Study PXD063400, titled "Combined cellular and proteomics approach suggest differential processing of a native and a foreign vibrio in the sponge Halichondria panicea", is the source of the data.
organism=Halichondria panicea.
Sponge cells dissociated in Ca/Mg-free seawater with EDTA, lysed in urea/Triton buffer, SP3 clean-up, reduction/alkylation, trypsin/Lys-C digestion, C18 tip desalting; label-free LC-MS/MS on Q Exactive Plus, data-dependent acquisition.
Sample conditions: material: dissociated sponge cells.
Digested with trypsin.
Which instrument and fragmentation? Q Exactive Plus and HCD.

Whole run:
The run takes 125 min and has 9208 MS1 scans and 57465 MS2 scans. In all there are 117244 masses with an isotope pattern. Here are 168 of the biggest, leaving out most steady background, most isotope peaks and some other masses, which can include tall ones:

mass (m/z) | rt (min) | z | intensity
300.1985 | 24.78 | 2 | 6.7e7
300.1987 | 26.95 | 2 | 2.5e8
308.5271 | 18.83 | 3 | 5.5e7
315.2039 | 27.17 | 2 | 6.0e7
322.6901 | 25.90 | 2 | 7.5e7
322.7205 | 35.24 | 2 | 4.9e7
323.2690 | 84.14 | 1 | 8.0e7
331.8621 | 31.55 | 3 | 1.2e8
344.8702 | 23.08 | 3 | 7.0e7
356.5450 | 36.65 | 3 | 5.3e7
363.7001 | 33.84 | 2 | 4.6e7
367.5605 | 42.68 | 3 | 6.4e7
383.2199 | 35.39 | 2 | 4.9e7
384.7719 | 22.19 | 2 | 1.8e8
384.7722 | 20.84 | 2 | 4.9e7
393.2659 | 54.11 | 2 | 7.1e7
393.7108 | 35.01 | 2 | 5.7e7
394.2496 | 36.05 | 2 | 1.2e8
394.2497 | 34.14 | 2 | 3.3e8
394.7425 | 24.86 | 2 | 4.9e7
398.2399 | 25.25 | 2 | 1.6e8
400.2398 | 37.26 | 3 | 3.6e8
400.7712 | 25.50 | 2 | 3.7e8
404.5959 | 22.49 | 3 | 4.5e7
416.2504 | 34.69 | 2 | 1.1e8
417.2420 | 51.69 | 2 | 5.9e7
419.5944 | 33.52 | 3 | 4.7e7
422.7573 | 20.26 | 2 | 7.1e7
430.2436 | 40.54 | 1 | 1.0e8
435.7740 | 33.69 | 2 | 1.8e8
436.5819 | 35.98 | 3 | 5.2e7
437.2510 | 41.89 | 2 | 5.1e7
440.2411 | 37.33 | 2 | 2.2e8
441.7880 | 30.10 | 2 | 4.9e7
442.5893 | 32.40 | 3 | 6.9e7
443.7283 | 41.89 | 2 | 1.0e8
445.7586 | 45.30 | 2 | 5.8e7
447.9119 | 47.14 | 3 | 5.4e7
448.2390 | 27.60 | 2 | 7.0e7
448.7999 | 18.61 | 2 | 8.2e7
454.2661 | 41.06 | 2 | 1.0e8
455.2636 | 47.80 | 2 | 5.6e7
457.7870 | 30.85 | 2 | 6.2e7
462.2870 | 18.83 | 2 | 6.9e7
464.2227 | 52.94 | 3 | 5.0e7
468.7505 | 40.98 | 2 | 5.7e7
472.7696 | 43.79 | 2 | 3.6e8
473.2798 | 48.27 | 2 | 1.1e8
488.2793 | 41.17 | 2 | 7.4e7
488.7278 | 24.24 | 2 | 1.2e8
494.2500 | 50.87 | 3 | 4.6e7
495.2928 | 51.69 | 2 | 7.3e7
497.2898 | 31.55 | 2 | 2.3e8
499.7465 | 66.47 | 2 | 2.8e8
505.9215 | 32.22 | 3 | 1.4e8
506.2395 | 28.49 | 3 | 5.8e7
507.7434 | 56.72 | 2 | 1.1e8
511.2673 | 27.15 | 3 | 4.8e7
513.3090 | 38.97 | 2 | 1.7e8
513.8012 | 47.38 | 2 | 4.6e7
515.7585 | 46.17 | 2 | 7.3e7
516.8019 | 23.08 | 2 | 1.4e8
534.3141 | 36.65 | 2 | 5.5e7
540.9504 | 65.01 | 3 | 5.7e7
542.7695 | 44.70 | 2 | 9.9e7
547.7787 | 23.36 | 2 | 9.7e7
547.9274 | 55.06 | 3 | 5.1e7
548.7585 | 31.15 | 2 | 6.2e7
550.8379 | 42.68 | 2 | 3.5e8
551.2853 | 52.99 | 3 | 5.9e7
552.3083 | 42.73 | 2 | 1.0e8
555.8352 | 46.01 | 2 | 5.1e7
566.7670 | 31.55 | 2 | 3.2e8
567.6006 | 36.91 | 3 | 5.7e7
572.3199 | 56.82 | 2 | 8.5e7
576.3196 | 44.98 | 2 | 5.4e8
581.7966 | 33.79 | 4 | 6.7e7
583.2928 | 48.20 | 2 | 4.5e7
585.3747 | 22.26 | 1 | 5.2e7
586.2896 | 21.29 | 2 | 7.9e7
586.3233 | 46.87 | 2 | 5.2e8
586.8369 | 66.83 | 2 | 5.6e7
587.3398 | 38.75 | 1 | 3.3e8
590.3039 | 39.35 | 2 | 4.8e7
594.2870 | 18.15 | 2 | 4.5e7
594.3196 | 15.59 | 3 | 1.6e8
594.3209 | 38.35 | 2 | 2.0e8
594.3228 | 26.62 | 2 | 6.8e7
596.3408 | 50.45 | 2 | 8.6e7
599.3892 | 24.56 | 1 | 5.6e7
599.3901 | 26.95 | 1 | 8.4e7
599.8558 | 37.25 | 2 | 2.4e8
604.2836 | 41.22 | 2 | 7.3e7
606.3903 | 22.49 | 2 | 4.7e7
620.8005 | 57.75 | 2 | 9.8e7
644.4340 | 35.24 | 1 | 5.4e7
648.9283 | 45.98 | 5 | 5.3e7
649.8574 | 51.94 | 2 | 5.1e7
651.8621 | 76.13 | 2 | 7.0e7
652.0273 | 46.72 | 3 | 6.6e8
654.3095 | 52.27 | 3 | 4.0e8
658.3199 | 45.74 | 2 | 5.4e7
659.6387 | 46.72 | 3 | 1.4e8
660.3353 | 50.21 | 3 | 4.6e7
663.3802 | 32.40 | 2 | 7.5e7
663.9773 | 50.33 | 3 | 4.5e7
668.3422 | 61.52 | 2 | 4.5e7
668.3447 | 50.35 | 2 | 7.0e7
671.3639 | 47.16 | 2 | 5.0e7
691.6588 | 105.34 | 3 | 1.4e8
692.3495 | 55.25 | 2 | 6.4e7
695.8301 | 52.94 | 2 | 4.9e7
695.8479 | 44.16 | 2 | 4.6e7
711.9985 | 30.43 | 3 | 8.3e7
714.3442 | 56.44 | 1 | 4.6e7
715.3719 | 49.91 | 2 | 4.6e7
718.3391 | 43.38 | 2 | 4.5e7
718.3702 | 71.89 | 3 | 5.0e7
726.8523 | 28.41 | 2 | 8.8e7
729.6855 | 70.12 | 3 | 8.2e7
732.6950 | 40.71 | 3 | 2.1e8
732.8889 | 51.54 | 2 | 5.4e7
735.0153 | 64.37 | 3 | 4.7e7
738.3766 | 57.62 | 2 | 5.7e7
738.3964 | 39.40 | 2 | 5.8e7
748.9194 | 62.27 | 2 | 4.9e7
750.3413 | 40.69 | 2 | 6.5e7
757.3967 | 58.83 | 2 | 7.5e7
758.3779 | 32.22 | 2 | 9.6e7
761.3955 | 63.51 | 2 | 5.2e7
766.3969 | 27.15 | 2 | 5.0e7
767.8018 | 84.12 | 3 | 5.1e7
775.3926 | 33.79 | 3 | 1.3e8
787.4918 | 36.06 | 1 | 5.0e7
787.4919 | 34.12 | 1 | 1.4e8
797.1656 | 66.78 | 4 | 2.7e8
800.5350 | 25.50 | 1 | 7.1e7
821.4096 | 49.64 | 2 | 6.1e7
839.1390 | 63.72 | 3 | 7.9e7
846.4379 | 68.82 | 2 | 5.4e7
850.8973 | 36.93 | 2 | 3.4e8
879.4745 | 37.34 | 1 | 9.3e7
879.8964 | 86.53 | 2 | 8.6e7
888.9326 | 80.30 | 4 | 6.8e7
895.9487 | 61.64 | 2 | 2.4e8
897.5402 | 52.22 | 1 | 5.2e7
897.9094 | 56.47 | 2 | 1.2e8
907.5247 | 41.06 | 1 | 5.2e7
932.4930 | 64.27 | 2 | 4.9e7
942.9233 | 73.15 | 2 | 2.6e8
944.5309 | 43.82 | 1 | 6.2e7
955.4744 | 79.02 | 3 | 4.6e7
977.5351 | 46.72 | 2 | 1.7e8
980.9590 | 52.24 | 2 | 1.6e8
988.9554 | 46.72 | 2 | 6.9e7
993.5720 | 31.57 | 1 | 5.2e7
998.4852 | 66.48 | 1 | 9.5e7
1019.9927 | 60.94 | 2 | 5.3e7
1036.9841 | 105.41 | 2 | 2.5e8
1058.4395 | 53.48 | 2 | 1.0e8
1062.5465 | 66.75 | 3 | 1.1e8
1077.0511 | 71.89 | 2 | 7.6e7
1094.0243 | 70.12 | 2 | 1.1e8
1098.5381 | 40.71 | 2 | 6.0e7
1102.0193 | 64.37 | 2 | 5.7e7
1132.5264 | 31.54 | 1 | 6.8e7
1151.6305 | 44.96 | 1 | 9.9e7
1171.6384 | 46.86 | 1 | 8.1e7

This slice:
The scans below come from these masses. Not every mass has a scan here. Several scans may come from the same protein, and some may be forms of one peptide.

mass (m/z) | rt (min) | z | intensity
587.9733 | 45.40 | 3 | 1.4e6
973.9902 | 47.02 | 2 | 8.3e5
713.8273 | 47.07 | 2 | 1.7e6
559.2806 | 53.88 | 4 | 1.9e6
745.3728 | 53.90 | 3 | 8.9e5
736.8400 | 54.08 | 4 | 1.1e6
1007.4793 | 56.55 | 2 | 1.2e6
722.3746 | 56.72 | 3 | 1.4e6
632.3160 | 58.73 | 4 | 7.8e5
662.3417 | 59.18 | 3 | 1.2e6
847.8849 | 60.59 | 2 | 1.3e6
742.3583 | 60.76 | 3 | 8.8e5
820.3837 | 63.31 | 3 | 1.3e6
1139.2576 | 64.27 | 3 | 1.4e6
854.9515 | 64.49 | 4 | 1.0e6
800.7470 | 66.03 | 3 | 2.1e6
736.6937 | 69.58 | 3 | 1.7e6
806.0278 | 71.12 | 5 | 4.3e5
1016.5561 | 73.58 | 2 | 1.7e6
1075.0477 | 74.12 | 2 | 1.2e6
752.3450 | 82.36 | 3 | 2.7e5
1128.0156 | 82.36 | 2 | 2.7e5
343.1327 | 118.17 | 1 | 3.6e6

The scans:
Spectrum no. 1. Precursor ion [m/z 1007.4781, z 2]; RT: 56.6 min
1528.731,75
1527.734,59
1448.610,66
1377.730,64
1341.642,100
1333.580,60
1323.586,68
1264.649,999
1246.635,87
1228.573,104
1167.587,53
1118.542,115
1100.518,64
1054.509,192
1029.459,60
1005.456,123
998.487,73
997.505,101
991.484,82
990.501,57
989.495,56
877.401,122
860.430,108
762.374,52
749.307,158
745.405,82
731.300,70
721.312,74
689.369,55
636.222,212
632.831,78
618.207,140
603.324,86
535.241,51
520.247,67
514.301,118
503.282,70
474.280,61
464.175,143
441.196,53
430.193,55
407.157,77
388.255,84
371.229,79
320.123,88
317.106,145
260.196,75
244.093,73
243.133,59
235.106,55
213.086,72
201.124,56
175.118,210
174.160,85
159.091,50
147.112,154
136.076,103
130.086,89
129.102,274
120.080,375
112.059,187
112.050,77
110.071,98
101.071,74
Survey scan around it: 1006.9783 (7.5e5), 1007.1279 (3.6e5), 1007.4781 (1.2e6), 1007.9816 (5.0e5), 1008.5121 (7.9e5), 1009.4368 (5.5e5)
Top candidate: GDFSGGDIPLGHDELDQIK via the M+1 peak
Probability correct: 99%
Peak assignments: 147.11 = y1+; 260.20 = y2+; 388.26 = y3+; 503.28 = y4+; 745.41 = y6+; 860.43 = y7+; 997.51 = y8+; 1054.51 = y9+; 1167.59 = y10+; 1264.65 = y11+; 632.83 = y11++; 1377.73 = y12+; 689.37 = y12++; 320.12 = b3+; 407.16 = b4+; 464.18 = b5+; 636.22 = b7+; 749.31 = b8+; 129.10 = y1-H2O+; 130.09 = y1-NH3+; 371.23 = y3-NH3+; 1246.64 = y11-H2O+; 618.21 = b7-H2O+; 731.30 = b8-H2O+; 721.31 = a8+; 235.11 = internal FS; 243.13 = internal EL; 244.09 = internal DQ; 317.11 = internal SGGD; 520.25 = internal PLGHD; 101.07 = Imm-Q; 110.07 = Imm-H; 120.08 = Imm-F

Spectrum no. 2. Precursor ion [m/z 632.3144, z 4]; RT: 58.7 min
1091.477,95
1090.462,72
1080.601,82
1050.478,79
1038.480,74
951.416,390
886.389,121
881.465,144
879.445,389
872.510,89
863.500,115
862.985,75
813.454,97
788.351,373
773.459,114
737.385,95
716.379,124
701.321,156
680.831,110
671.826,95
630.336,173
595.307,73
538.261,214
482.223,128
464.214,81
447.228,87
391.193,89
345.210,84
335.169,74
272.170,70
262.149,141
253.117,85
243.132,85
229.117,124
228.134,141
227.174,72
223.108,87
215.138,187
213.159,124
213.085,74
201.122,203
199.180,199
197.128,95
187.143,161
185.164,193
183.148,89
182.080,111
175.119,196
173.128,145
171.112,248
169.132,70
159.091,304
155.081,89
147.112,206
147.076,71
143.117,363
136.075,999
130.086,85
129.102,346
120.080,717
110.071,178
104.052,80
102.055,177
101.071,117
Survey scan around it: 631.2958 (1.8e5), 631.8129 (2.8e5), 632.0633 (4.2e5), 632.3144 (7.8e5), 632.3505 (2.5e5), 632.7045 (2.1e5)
Top candidate: VTHHLQYPPGTELVYSYFESR via the M+3 peak
Probability correct: 99%
Peak assignments: 175.12 = y1+; 262.15 = y2+; 391.19 = y3+; 538.26 = y4+; 701.32 = y5+; 788.35 = y6+; 951.42 = y7+; 1050.48 = y8+; 201.12 = b2+; 716.38 = b6+; 879.45 = b7+; 680.83 = b12++; 737.39 = b13++; 229.12 = b4-H2O++; 671.83 = b12-H2O++; 173.13 = a2+; 155.08 = internal PG; 185.16 = internal LV-CO; 213.16 = internal LV; 215.14 = internal EL-CO; 243.13 = internal EL; 482.22 = internal PPGTE; 595.31 = internal PPGTEL; 101.07 = Imm-Q; 102.06 = Imm-E; 110.07 = Imm-H; 120.08 = Imm-F; 136.08 = Imm-Y

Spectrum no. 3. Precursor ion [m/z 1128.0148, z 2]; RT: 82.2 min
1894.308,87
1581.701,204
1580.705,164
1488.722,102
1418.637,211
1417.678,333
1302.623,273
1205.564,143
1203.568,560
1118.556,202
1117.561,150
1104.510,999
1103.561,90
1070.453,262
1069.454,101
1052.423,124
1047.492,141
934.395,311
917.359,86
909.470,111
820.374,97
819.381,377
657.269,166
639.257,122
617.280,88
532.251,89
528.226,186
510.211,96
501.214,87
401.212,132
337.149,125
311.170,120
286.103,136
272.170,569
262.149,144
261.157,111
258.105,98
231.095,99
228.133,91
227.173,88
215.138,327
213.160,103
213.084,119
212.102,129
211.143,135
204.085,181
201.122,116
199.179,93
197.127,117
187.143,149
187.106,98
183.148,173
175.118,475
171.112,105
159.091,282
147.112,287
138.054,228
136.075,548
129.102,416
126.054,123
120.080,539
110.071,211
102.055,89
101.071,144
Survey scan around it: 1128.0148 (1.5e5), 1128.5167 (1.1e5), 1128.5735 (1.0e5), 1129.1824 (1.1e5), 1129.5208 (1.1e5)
Top candidate: ELSDTEYDVVGLDWTMEPR
Probability correct: 99%
Peak assignments: 175.12 = y1+; 272.17 = y2+; 401.21 = y3+; 532.25 = y4+; 819.38 = y6+; 934.40 = y7+; 1047.49 = y8+; 1104.51 = y9+; 1203.57 = y10+; 1302.62 = y11+; 1417.68 = y12+; 1580.71 = y13+; 1052.42 = b9+; 528.23 = b5-H2O+; 657.27 = b6-H2O+; 1418.64 = b13-H2O+; 102.06 = a1+; 215.14 = a2+; 171.11 = internal GL; 201.12 = internal LS; 213.08 = internal TE-H2O; 231.10 = internal TE; 136.08 = Imm-Y; 159.09 = Imm-W; 1581.70 = y13+ isotope

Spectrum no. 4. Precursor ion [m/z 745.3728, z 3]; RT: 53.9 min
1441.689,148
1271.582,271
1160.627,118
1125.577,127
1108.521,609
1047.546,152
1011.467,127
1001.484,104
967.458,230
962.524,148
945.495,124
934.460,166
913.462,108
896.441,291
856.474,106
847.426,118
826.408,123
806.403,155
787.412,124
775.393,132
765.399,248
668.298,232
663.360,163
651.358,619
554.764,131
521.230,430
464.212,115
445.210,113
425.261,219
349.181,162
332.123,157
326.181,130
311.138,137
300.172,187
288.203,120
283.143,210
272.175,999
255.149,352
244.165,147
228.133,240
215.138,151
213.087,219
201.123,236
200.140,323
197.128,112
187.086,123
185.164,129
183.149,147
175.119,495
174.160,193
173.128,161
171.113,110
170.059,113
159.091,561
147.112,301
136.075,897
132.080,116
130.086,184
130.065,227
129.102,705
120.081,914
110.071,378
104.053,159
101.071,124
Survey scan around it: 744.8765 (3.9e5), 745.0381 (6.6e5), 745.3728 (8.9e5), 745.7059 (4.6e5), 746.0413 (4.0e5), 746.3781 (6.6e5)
Top candidate: WIANLGHGIYPDMNPEHLR via the M+1 peak
Probability correct: 99%
Peak assignments: 175.12 = y1+; 288.20 = y2+; 425.26 = y3+; 651.36 = y5+; 326.18 = y5++; 765.40 = y6+; 896.44 = y7+; 1011.47 = y8+; 1108.52 = y9+; 554.76 = y9++; 1271.58 = y10+; 1441.69 = y12+; 300.17 = b2+; 962.52 = b9+; 1125.58 = b10+; 775.39 = b7-NH3+; 945.50 = b9-NH3+; 272.18 = a2+; 171.11 = internal LG; 200.14 = internal NL-CO; 213.09 = internal PD; 228.13 = internal NL; 104.05 = Imm-M; 110.07 = Imm-H; 136.08 = Imm-Y; 159.09 = Imm-W

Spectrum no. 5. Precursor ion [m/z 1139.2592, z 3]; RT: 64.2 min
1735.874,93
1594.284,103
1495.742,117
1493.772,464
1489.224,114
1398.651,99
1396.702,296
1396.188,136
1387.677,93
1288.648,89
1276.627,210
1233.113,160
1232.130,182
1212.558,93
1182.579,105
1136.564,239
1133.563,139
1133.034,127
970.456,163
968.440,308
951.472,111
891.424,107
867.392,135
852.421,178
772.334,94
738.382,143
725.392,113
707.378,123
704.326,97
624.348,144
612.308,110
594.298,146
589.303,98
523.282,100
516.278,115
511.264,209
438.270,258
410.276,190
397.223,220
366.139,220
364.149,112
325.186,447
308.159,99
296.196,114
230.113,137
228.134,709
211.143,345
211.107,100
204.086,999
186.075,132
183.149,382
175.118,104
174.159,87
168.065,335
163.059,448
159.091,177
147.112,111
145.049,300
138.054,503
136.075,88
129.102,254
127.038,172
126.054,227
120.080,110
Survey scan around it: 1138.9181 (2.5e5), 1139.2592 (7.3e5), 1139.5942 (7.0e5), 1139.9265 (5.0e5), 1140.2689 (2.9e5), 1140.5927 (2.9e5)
Top candidate: INPLWNTIVVGGYHDNKPFLGQVNSQGTAFK via the M+1 peak
Probability correct: 98%
Peak assignments: 147.11 = y1+; 523.28 = y5+; 852.42 = y8+; 951.47 = y9+; 1136.56 = y11+; 1396.70 = y13+; 1493.77 = y14+; 1735.87 = y16+; 1133.03 = y21++; 1182.58 = y22++; 1232.13 = y23++; 1288.65 = y24++; 1396.19 = y26++; 1489.22 = y27++; 1594.28 = y29++; 228.13 = b2+; 325.19 = b3+; 438.27 = b4+; 624.35 = b5+; 738.38 = b6+; 129.10 = y1-H2O+; 1387.68 = y26-NH3++; 211.11 = b2-NH3+; 308.16 = b3-NH3+; 410.28 = a4+; 230.11 = internal GTA; 397.22 = internal PLW; 511.26 = internal NPLW; 612.31 = internal PLWNT; 725.39 = internal PLWNTI; 120.08 = Imm-F; 136.08 = Imm-Y; 159.09 = Imm-W

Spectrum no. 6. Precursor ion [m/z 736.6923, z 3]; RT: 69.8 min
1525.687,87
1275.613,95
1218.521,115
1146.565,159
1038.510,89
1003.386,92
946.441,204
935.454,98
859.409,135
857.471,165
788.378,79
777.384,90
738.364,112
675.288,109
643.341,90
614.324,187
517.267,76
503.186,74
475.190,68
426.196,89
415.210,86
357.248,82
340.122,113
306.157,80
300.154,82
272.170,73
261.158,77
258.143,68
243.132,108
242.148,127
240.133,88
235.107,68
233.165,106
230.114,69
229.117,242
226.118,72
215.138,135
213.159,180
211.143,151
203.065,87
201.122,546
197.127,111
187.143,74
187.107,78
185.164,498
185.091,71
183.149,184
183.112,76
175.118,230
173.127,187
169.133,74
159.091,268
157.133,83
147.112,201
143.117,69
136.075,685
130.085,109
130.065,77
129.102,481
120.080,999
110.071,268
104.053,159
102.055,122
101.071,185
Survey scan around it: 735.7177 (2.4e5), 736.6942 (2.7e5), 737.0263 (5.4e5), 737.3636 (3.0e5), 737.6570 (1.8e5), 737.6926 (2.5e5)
Top candidate: VIQGDGISYESLSAIMEHMK
Probability correct: 99%
Peak assignments: 147.11 = y1+; 415.21 = y3+; 675.29 = y5+; 788.38 = y6+; 859.41 = y7+; 946.44 = y8+; 1146.57 = y10+; 1275.61 = y11+; 1525.69 = y13+; 213.16 = b2+; 129.10 = y1-H2O+; 130.09 = y1-NH3+; 185.16 = a2+; 240.13 = internal GIS-H2O; 258.14 = internal GIS; 101.07 = Imm-Q; 102.06 = Imm-E; 104.05 = Imm-M; 110.07 = Imm-H; 136.08 = Imm-Y

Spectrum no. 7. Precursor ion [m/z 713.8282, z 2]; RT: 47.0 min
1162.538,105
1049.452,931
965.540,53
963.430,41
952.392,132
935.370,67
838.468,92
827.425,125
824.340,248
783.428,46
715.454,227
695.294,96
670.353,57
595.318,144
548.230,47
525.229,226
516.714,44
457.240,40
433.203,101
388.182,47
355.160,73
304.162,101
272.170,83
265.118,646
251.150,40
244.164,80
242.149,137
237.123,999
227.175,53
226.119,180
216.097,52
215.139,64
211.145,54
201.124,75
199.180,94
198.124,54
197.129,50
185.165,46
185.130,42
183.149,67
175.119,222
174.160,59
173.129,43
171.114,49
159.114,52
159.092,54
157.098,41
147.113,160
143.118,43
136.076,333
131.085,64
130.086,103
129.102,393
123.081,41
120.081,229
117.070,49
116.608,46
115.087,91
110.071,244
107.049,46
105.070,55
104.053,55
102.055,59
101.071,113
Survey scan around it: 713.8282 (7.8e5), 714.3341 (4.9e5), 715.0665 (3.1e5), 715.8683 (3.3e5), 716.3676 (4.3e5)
Top candidate: TYLPQEFDEER
Probability correct: 99%
Peak assignments: 175.12 = y1+; 304.16 = y2+; 433.20 = y3+; 548.23 = y4+; 695.29 = y5+; 824.34 = y6+; 952.39 = y7+; 1049.45 = y8+; 525.23 = y8++; 1162.54 = y9+; 265.12 = b2+; 935.37 = y7-NH3+; 516.71 = y8-NH3++; 457.24 = b4-H2O+; 237.12 = a2+; 183.15 = internal LP-CO; 198.12 = internal PQ-CO; 211.15 = internal LP; 226.12 = internal PQ; 355.16 = internal PQE; 101.07 = Imm-Q; 102.06 = Imm-E; 120.08 = Imm-F; 136.08 = Imm-Y

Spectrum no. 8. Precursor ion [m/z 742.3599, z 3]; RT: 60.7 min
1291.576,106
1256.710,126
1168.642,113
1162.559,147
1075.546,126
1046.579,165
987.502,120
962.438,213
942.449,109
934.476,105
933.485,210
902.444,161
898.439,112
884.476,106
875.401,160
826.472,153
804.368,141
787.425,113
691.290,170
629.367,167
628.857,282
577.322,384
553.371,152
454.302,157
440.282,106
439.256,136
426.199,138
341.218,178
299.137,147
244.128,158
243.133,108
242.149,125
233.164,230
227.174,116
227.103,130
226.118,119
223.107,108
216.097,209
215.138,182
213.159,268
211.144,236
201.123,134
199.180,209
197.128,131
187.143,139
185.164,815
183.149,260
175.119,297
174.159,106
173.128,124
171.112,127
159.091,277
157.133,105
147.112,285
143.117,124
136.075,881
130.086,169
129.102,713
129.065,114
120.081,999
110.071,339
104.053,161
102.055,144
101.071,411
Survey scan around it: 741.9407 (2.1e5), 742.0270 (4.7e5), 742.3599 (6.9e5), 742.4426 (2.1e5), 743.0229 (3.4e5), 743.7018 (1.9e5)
Top candidate: VIQGDGISYESLSAIM[+15.9949]EHMK via the M+1 peak
Probability correct: 70%
Runners-up: VIQGDGISYESLSAIMEHM[+15.9949]K via the M+1 peak [30%]
Peak assignments (best match): 147.11 = y1+; 691.29 = y5+; 804.37 = y6+; 875.40 = y7+; 962.44 = y8+; 1075.55 = y9+; 1162.56 = y10+; 213.16 = b2+; 341.22 = b3+; 129.10 = y1-H2O+; 130.09 = y1-NH3+; 898.44 = y8-CH4SO+; 185.16 = a2+; 101.07 = Imm-Q; 102.06 = Imm-E; 104.05 = Imm-M; 110.07 = Imm-H; 136.08 = Imm-Y

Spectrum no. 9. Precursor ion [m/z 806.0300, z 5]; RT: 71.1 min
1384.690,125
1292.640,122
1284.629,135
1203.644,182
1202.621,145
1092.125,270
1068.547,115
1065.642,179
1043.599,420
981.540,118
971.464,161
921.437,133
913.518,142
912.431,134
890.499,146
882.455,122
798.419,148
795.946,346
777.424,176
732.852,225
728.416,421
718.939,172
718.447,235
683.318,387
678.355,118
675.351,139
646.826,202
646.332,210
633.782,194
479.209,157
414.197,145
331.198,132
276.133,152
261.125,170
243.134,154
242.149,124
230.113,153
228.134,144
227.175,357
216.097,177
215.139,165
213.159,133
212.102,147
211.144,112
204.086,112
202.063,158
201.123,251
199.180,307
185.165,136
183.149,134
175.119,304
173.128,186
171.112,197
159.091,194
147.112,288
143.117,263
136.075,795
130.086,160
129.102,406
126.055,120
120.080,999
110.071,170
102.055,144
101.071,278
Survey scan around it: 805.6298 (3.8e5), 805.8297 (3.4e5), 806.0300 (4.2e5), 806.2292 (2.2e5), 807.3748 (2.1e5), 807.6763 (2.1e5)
Top candidate: FGPNDVHHQYAVVFQTPPYYNLAVERPVNVLVALR via the M+3 peak
Probability correct: 55%
Peak assignments: 175.12 = y1+; 718.45 = y13++; 1043.60 = y18++; 1092.13 = y19++; 728.42 = y19+++; 633.78 = b11++; 683.32 = b12++; 732.85 = b13++; 912.43 = b16-NH3++; 101.07 = Imm-Q; 102.06 = Imm-E; 110.07 = Imm-H; 120.08 = Imm-F; 136.08 = Imm-Y

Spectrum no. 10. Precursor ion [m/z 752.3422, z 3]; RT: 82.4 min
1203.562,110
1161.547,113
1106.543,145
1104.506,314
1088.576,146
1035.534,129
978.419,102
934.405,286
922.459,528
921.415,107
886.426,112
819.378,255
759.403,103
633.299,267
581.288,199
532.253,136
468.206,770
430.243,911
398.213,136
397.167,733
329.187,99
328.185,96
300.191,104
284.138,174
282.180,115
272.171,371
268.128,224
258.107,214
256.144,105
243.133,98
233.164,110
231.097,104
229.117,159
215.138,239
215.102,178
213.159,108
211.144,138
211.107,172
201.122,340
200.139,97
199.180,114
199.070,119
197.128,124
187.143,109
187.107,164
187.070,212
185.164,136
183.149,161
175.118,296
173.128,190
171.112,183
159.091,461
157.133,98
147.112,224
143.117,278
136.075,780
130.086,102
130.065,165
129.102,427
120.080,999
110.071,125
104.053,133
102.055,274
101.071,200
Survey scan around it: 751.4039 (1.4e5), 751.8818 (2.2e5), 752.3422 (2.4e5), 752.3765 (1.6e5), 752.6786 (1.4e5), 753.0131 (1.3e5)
Same neutral mass as scan 3, in a different charge state and at about the same time. Recurring here: that scan's y1+, y2+, y4+, y6+, y7+ and y9+.
Top candidate: ELSDTEYDVVGLDWTMEPR
Probability correct: 99%
Peak assignments: 175.12 = y1+; 272.17 = y2+; 532.25 = y4+; 633.30 = y5+; 819.38 = y6+; 934.41 = y7+; 1104.51 = y9+; 243.13 = b2+; 102.06 = a1+; 215.14 = a2+; 104.05 = Imm-M; 136.08 = Imm-Y; 159.09 = Imm-W

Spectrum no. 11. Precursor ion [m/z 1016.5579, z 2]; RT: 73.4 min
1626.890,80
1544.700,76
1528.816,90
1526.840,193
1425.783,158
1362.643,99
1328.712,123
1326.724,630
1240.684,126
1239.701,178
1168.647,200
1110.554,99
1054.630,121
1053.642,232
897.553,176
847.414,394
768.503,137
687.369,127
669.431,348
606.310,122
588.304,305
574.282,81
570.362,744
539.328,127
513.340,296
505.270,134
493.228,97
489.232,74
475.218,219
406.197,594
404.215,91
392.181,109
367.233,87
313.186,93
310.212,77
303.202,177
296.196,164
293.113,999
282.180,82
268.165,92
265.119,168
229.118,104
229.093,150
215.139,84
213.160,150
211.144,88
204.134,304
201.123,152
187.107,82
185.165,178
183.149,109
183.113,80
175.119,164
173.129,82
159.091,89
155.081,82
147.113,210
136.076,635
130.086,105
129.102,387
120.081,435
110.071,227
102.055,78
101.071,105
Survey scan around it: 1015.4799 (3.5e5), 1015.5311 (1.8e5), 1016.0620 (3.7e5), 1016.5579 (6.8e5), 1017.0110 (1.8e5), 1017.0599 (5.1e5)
Top candidate: YEIVTVSADGVEVVGPLVGK via the M+1 peak
Probability correct: 99%
Peak assignments: 147.11 = y1+; 204.13 = y2+; 303.20 = y3+; 513.34 = y5+; 570.36 = y6+; 669.43 = y7+; 768.50 = y8+; 897.55 = y9+; 1053.64 = y11+; 1168.65 = y12+; 1239.70 = y13+; 1326.72 = y14+; 1425.78 = y15+; 1526.84 = y16+; 293.11 = b2+; 406.20 = b3+; 505.27 = b4+; 606.31 = b5+; 129.10 = y1-H2O+; 130.09 = y1-NH3+; 187.11 = y2-NH3+; 588.30 = b5-H2O+; 687.37 = b6-H2O+; 265.12 = a2+; 155.08 = internal GP; 173.13 = internal VT-CO; 183.11 = internal VT-H2O; 183.15 = internal PL-CO; 185.17 = internal IV-CO; 201.12 = internal VT; 211.14 = internal PL; 213.16 = internal IV; 229.12 = internal VE; 268.17 = internal GPL; 310.21 = internal PLV; 367.23 = internal VGPL; 102.06 = Imm-E; 136.08 = Imm-Y

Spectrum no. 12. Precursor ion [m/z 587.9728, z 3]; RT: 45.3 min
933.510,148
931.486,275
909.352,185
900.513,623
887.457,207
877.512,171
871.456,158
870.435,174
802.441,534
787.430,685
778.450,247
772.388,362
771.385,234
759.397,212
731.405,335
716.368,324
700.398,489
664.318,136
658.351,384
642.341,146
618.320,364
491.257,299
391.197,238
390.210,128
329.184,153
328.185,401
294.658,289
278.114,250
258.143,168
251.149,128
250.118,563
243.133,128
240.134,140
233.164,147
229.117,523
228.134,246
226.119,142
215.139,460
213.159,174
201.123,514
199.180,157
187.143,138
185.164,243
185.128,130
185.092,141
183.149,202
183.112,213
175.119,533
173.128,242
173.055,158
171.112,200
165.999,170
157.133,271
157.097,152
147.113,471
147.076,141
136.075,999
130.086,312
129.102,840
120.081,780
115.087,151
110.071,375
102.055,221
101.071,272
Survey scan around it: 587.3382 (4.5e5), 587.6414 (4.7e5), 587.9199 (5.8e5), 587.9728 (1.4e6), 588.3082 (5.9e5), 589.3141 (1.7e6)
Top candidate: GPHFPQPLQTPSDLAR via the M+1 peak
Probability correct: 85%
Peak assignments: 175.12 = y1+; 658.35 = y6+; 759.40 = y7+; 887.46 = y8+; 664.32 = b6+; 870.44 = y8-NH3+; 101.07 = Imm-Q; 110.07 = Imm-H; 120.08 = Imm-F

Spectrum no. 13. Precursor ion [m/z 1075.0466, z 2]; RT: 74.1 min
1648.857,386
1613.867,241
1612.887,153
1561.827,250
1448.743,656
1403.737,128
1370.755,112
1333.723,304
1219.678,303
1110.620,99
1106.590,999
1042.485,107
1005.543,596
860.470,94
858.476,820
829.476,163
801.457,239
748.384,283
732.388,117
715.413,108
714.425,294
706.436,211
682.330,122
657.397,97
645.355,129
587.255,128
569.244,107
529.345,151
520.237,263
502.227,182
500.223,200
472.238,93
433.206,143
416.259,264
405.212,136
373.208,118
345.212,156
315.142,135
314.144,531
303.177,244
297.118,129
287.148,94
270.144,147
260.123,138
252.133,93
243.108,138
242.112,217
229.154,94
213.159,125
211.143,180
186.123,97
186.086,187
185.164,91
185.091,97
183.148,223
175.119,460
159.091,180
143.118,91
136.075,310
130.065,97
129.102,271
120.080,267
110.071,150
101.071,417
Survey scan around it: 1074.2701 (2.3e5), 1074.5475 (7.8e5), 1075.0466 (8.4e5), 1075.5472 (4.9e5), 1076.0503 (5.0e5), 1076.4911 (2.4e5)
Top candidate: ANQWSIDNLTFGSGGALLQR via the M+1 peak
Probability correct: 99%
Peak assignments: 175.12 = y1+; 303.18 = y2+; 416.26 = y3+; 529.35 = y4+; 657.40 = y6+; 714.43 = y7+; 801.46 = y8+; 858.48 = y9+; 1005.54 = y10+; 1106.59 = y11+; 1219.68 = y12+; 1333.72 = y13+; 1448.74 = y14+; 1561.83 = y15+; 1648.86 = y16+; 186.09 = b2+; 314.14 = b3+; 500.22 = b4+; 587.26 = b5+; 1042.49 = b9+; 297.12 = b3-NH3+; 569.24 = b5-H2O+; 682.33 = b6-H2O+; 243.11 = internal NQ; 287.15 = internal QW-CO; 315.14 = internal QW; 502.23 = internal WSID; 101.07 = Imm-Q; 120.08 = Imm-F; 159.09 = Imm-W

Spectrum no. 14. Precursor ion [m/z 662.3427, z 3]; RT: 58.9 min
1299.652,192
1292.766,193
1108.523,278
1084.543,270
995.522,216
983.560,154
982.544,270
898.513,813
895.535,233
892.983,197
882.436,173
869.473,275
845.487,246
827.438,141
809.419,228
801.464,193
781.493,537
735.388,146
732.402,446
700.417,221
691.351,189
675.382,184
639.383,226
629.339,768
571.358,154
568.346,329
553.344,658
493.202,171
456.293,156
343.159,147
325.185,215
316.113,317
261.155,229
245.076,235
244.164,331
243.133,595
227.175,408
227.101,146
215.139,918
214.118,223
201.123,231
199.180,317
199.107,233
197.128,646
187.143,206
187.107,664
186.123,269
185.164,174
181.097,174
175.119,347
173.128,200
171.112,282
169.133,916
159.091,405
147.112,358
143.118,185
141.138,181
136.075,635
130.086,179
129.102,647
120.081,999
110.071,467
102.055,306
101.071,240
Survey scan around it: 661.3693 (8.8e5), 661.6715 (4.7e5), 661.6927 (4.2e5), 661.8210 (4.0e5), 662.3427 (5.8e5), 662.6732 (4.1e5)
Top candidate: IEEAAAVMDAHLGPGLFNK via the M+2 peak
Probability correct: 99%
Peak assignments: 147.11 = y1+; 261.16 = y2+; 675.38 = y6+; 732.40 = y7+; 845.49 = y8+; 982.54 = y9+; 1299.65 = y12+; 243.13 = b2+; 129.10 = y1-H2O+; 130.09 = y1-NH3+; 691.35 = y13-NH3++; 215.14 = a2+; 214.12 = internal AAA; 325.19 = internal LGPG; 343.16 = internal EAAA; 102.06 = Imm-E; 110.07 = Imm-H; 120.08 = Imm-F

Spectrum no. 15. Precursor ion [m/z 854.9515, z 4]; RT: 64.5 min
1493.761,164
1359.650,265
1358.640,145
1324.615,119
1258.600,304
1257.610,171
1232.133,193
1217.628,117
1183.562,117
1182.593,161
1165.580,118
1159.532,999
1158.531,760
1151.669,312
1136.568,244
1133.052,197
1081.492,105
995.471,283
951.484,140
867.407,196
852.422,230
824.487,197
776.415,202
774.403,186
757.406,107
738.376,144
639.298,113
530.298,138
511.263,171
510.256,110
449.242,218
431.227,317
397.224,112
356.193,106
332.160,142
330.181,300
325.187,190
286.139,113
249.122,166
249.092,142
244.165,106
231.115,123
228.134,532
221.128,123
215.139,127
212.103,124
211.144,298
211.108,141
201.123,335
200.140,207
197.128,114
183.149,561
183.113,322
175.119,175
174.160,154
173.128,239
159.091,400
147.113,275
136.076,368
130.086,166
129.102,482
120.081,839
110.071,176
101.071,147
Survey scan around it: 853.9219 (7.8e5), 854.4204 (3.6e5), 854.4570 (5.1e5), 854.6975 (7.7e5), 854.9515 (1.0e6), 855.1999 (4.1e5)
Top candidate: INPLWNTIVVGGYHDNKPFLGQVNSQGTAFK via the M+2 peak
Probability correct: 85%
Runners-up: INPLWN[+0.9840]TIVVGGYHDNKPFLGQVNSQGTAFK via the M+1 peak [5%]
Peak assignments (best match): 147.11 = y1+; 183.11 = y3++; 738.38 = y7+; 852.42 = y8+; 951.48 = y9+; 1136.57 = y11+; 1493.76 = y14+; 1133.05 = y21++; 1182.59 = y22++; 1232.13 = y23++; 228.13 = b2+; 325.19 = b3+; 129.10 = y1-H2O+; 130.09 = y1-NH3+; 449.24 = y4-NH3+; 211.11 = b2-NH3+; 774.40 = b14-NH3++; 200.14 = a2+; 397.22 = internal PLW; 511.26 = internal NPLW; 101.07 = Imm-Q; 110.07 = Imm-H; 120.08 = Imm-F; 136.08 = Imm-Y; 159.09 = Imm-W

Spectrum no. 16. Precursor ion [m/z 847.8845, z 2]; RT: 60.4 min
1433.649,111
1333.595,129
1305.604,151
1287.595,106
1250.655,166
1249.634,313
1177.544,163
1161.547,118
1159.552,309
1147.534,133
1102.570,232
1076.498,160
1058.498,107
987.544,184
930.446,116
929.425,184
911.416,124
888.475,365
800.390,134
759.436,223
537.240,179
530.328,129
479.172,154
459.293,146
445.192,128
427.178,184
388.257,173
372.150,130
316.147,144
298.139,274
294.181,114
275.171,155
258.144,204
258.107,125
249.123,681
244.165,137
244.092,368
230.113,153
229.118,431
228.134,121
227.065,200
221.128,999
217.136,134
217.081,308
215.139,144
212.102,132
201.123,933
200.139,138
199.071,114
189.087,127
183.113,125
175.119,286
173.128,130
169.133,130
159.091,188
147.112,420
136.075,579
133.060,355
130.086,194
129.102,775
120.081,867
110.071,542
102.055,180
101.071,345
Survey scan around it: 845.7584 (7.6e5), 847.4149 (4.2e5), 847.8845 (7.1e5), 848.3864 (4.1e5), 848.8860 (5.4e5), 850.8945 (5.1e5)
Top candidate: TFIDSVHEFTQQEN
Probability correct: 99%
Peak assignments: 133.06 = y1+; 249.12 = b2+; 800.39 = b7+; 929.43 = b8+; 1076.50 = b9+; 1177.54 = b10+; 1305.60 = b11+; 1433.65 = b12+; 244.09 = y2-H2O+; 372.15 = y3-H2O+; 911.42 = b8-H2O+; 1058.50 = b9-H2O+; 1287.60 = b11-H2O+; 221.13 = a2+; 298.14 = internal IDS-H2O; 316.15 = internal IDS; 101.07 = Imm-Q; 102.06 = Imm-E; 110.07 = Imm-H; 120.08 = Imm-F

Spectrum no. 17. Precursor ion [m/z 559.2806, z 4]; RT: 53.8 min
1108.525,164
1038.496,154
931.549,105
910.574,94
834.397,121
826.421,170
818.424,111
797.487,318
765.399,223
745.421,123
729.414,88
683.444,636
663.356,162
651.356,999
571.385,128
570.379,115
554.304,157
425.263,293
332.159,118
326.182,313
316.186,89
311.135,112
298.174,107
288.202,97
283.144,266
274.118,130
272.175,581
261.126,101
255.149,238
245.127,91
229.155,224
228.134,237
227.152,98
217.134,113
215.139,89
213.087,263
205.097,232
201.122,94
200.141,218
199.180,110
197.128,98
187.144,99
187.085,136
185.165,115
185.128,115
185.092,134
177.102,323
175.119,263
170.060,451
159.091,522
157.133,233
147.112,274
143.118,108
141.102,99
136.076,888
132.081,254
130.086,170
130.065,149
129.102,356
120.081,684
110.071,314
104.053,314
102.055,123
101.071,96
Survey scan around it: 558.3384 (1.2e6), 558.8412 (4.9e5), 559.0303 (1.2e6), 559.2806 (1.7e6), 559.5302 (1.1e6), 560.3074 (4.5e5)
Top candidate: WIANLGHGIYPDMNPEHLR via the M+1 peak
Probability correct: 85%
Peak assignments: 175.12 = y1+; 288.20 = y2+; 425.26 = y3+; 554.30 = y4+; 651.36 = y5+; 326.18 = y5++; 765.40 = y6+; 1108.53 = y9+; 272.18 = a2+; 102.06 = Imm-E; 104.05 = Imm-M; 110.07 = Imm-H; 136.08 = Imm-Y; 159.09 = Imm-W

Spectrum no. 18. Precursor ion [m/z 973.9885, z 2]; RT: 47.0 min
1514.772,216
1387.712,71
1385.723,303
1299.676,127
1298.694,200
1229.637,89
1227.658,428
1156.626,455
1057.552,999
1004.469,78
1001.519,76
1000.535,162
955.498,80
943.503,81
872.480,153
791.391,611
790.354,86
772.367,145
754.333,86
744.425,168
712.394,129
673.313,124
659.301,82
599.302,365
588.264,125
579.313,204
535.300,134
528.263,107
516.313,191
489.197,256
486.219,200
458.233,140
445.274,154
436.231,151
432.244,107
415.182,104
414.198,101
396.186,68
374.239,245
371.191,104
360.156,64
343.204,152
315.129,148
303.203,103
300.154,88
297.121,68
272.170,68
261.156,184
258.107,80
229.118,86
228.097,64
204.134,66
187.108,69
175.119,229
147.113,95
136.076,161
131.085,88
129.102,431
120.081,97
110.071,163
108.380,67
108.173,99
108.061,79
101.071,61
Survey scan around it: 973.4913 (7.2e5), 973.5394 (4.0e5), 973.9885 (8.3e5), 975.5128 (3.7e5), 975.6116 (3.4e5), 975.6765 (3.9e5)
Top candidate: GSTSVESAAVGGASHLVNFR via the M+1 peak
Probability correct: 99%
Peak assignments: 175.12 = y1+; 436.23 = y3+; 535.30 = y4+; 872.48 = y7+; 943.50 = y8+; 1000.54 = y9+; 1057.55 = y10+; 1156.63 = y11+; 1227.66 = y12+; 1298.69 = y13+; 1385.72 = y14+; 1514.77 = y15+; 790.35 = b9+; 228.10 = b3-H2O+; 315.13 = b4-H2O+; 414.20 = b5-H2O+; 110.07 = Imm-H; 120.08 = Imm-F

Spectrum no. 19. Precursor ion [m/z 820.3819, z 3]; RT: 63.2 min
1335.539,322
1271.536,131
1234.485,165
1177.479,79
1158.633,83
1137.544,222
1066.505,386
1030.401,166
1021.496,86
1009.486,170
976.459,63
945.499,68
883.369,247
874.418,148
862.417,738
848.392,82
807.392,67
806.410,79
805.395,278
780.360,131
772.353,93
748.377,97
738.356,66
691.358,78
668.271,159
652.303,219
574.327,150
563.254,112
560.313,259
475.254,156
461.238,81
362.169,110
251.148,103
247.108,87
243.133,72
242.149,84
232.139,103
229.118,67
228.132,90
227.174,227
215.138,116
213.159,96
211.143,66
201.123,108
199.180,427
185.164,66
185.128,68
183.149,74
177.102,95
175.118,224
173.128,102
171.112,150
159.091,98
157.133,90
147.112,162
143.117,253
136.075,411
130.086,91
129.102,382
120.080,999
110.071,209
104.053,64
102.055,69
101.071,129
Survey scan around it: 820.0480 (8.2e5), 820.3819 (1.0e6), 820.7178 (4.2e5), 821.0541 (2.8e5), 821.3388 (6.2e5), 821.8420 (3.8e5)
Top candidate: LQHFSNFFGDGAAGFGGGMGGTLGR via the M+1 peak
Probability correct: 99%
Peak assignments: 175.12 = y1+; 232.14 = y2+; 560.31 = y6+; 691.36 = y7+; 748.38 = y8+; 805.40 = y9+; 862.42 = y10+; 1009.49 = y11+; 1066.51 = y12+; 1137.54 = y13+; 242.15 = b2+; 874.42 = b7+; 143.12 = internal LG-CO; 171.11 = internal LG; 215.14 = internal TL; 101.07 = Imm-Q; 104.05 = Imm-M; 110.07 = Imm-H; 120.08 = Imm-F

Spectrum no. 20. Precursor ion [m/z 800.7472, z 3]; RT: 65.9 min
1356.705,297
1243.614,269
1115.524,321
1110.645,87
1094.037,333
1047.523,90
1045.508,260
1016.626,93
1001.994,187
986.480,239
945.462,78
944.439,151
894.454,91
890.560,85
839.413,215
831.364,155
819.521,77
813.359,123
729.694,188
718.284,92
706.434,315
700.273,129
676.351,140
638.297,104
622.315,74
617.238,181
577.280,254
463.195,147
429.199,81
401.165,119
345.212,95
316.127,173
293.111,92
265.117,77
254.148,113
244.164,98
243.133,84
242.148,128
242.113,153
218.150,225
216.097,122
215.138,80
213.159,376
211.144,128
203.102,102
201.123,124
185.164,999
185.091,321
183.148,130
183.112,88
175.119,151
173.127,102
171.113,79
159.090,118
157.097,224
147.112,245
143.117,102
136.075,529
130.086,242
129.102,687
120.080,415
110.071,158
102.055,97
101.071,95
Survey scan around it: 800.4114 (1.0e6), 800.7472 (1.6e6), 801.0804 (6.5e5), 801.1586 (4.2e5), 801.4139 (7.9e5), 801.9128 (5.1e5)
Top candidate: VLPSSETDTIIKEFYVTEEAK via the M+1 peak
Probability correct: 99%
Peak assignments: 147.11 = y1+; 218.15 = y2+; 577.28 = y5+; 676.35 = y6+; 839.41 = y7+; 986.48 = y8+; 1115.52 = y9+; 1243.61 = y10+; 622.32 = y10++; 1356.71 = y11+; 1001.99 = y17++; 1045.51 = y18++; 1094.04 = y19++; 729.69 = y19+++; 213.16 = b2+; 129.10 = y1-H2O+; 130.09 = y1-NH3+; 201.12 = y2-NH3+; 185.16 = a2+; 157.10 = internal PS-CO; 183.15 = internal LP-CO; 185.09 = internal PS; 211.14 = internal LP; 215.14 = internal TI; 401.17 = internal PSSE; 617.24 = internal PSSETD; 102.06 = Imm-E; 120.08 = Imm-F; 136.08 = Imm-Y

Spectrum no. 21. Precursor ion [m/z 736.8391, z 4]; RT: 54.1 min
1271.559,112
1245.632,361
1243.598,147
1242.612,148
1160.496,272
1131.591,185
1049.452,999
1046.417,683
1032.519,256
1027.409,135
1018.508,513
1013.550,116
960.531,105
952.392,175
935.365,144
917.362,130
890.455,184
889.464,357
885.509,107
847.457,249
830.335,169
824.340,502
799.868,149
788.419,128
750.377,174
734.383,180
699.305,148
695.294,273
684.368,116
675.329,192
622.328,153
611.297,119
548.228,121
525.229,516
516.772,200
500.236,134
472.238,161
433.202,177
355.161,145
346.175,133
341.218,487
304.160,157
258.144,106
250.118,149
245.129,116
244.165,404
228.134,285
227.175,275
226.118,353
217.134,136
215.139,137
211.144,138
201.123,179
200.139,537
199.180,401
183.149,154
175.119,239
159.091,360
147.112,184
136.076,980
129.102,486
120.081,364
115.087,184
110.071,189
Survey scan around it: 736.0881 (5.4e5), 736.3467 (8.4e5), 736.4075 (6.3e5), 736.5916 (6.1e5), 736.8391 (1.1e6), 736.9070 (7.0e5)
Top candidate: RPSDNEMSEPKPFTYLPQEFDEER via the M+3 peak
Probability correct: 99%
Peak assignments: 175.12 = y1+; 304.16 = y2+; 433.20 = y3+; 548.23 = y4+; 695.29 = y5+; 824.34 = y6+; 952.39 = y7+; 1049.45 = y8+; 525.23 = y8++; 699.31 = b6+; 830.34 = b7+; 917.36 = b8+; 1046.42 = b9+; 1271.56 = b11+; 935.37 = y7-NH3+; 799.87 = b14-H2O++; 346.18 = internal PFT; 355.16 = internal PQE; 734.38 = internal PKPFTY; 120.08 = Imm-F; 136.08 = Imm-Y

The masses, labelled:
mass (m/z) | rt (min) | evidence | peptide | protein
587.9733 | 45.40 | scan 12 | GPHFPQPLQTPSDLAR via the M+1 peak | Uroporphyrinogen decarboxylase (A0A6C0SMX0)
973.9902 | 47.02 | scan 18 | GSTSVESAAVGGASHLVNFR via the M+1 peak | Nicotinamide phosphoribosyltransferase (A0A6C0SLC5)
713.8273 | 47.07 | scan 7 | TYLPQEFDEER | Nuclear factor NF-kappa-B p105 subunit (A0A6C0SMS8)
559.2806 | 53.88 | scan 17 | WIANLGHGIYPDMNPEHLR via the M+1 peak | Uroporphyrinogen decarboxylase (A0A6C0SMX0)
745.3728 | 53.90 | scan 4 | WIANLGHGIYPDMNPEHLR via the M+1 peak | Uroporphyrinogen decarboxylase (A0A6C0SMX0)
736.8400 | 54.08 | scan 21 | RPSDNEMSEPKPFTYLPQEFDEER via the M+3 peak | Nuclear factor NF-kappa-B p105 subunit (A0A6C0SMS8)
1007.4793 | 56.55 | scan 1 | GDFSGGDIPLGHDELDQIK via the M+1 peak | Nuclear factor NF-kappa-B p105 subunit (A0A6C0SMS8)
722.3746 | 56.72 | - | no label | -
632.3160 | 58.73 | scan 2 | VTHHLQYPPGTELVYSYFESR via the M+3 peak | Nicotinamide phosphoribosyltransferase (A0A6C0SLC5)
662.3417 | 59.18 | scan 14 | IEEAAAVMDAHLGPGLFNK via the M+2 peak | Nicotinamide phosphoribosyltransferase (A0A6C0SLC5)
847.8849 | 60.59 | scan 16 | TFIDSVHEFTQQEN | Uroporphyrinogen decarboxylase (A0A6C0SMX0)
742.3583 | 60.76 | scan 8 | VIQGDGISYESLSAIM[+15.9949]EHMK via the M+1 peak (site uncertain) | Nicotinamide phosphoribosyltransferase (A0A6C0SLC5)
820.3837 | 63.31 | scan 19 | LQHFSNFFGDGAAGFGGGMGGTLGR via the M+1 peak | Nuclear factor NF-kappa-B p105 subunit (A0A6C0SMS8)
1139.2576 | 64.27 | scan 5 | INPLWNTIVVGGYHDNKPFLGQVNSQGTAFK via the M+1 peak | Proteasome subunit beta type-4 (A0A3S8NV36)
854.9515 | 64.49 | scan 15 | INPLWNTIVVGGYHDNKPFLGQVNSQGTAFK via the M+2 peak | Proteasome subunit beta type-4 (A0A3S8NV36)
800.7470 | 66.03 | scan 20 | VLPSSETDTIIKEFYVTEEAK via the M+1 peak | Proteasome subunit alpha type (A0A3Q8QF78)
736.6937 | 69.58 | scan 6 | VIQGDGISYESLSAIMEHMK | Nicotinamide phosphoribosyltransferase (A0A6C0SLC5)
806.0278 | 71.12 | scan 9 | FGPNDVHHQYAVVFQTPPYYNLAVERPVNVLVALR via the M+3 peak (uncertain) | Nuclear factor NF-kappa-B p105 subunit (A0A6C0SMS8), if the peptide is right
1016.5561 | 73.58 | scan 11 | YEIVTVSADGVEVVGPLVGK via the M+1 peak | Proteasome subunit beta type-4 (A0A3S8NV36)
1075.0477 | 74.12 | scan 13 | ANQWSIDNLTFGSGGALLQR via the M+1 peak | Nicotinamide phosphoribosyltransferase (A0A6C0SLC5)
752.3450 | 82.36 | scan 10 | ELSDTEYDVVGLDWTMEPR | Uroporphyrinogen decarboxylase (A0A6C0SMX0)
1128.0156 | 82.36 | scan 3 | ELSDTEYDVVGLDWTMEPR | Uroporphyrinogen decarboxylase (A0A6C0SMX0)
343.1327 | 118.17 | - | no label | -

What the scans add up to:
- Scans 1, 7, 19 and 21: 4 peptides of Nuclear factor NF-kappa-B p105 subunit (A0A6C0SMS8, Halichondria panicea). These scans cover residues 147-165, 308-331 and 340-364 of its 407 residues. Scan 9 may belong here too.
- Scans 2, 6, 8, 13, 14 and 18: 5 peptides of Nicotinamide phosphoribosyltransferase (A0A6C0SLC5, Halichondria panicea). These scans cover residues 14-34, 64-82, 181-200 and 335-374 of its 470 residues.
- Scans 3, 4, 10, 12, 16 and 17: 4 peptides of Uroporphyrinogen decarboxylase (A0A6C0SMX0, Halichondria panicea). These scans cover residues 101-116, 267-285 and 329-361 of its 361 residues.
- Scans 5, 11 and 15: 2 peptides of Proteasome subunit beta type-4 (A0A3S8NV36, Halichondria panicea). These scans cover residues 150-180 and 234-253 of its 263 residues.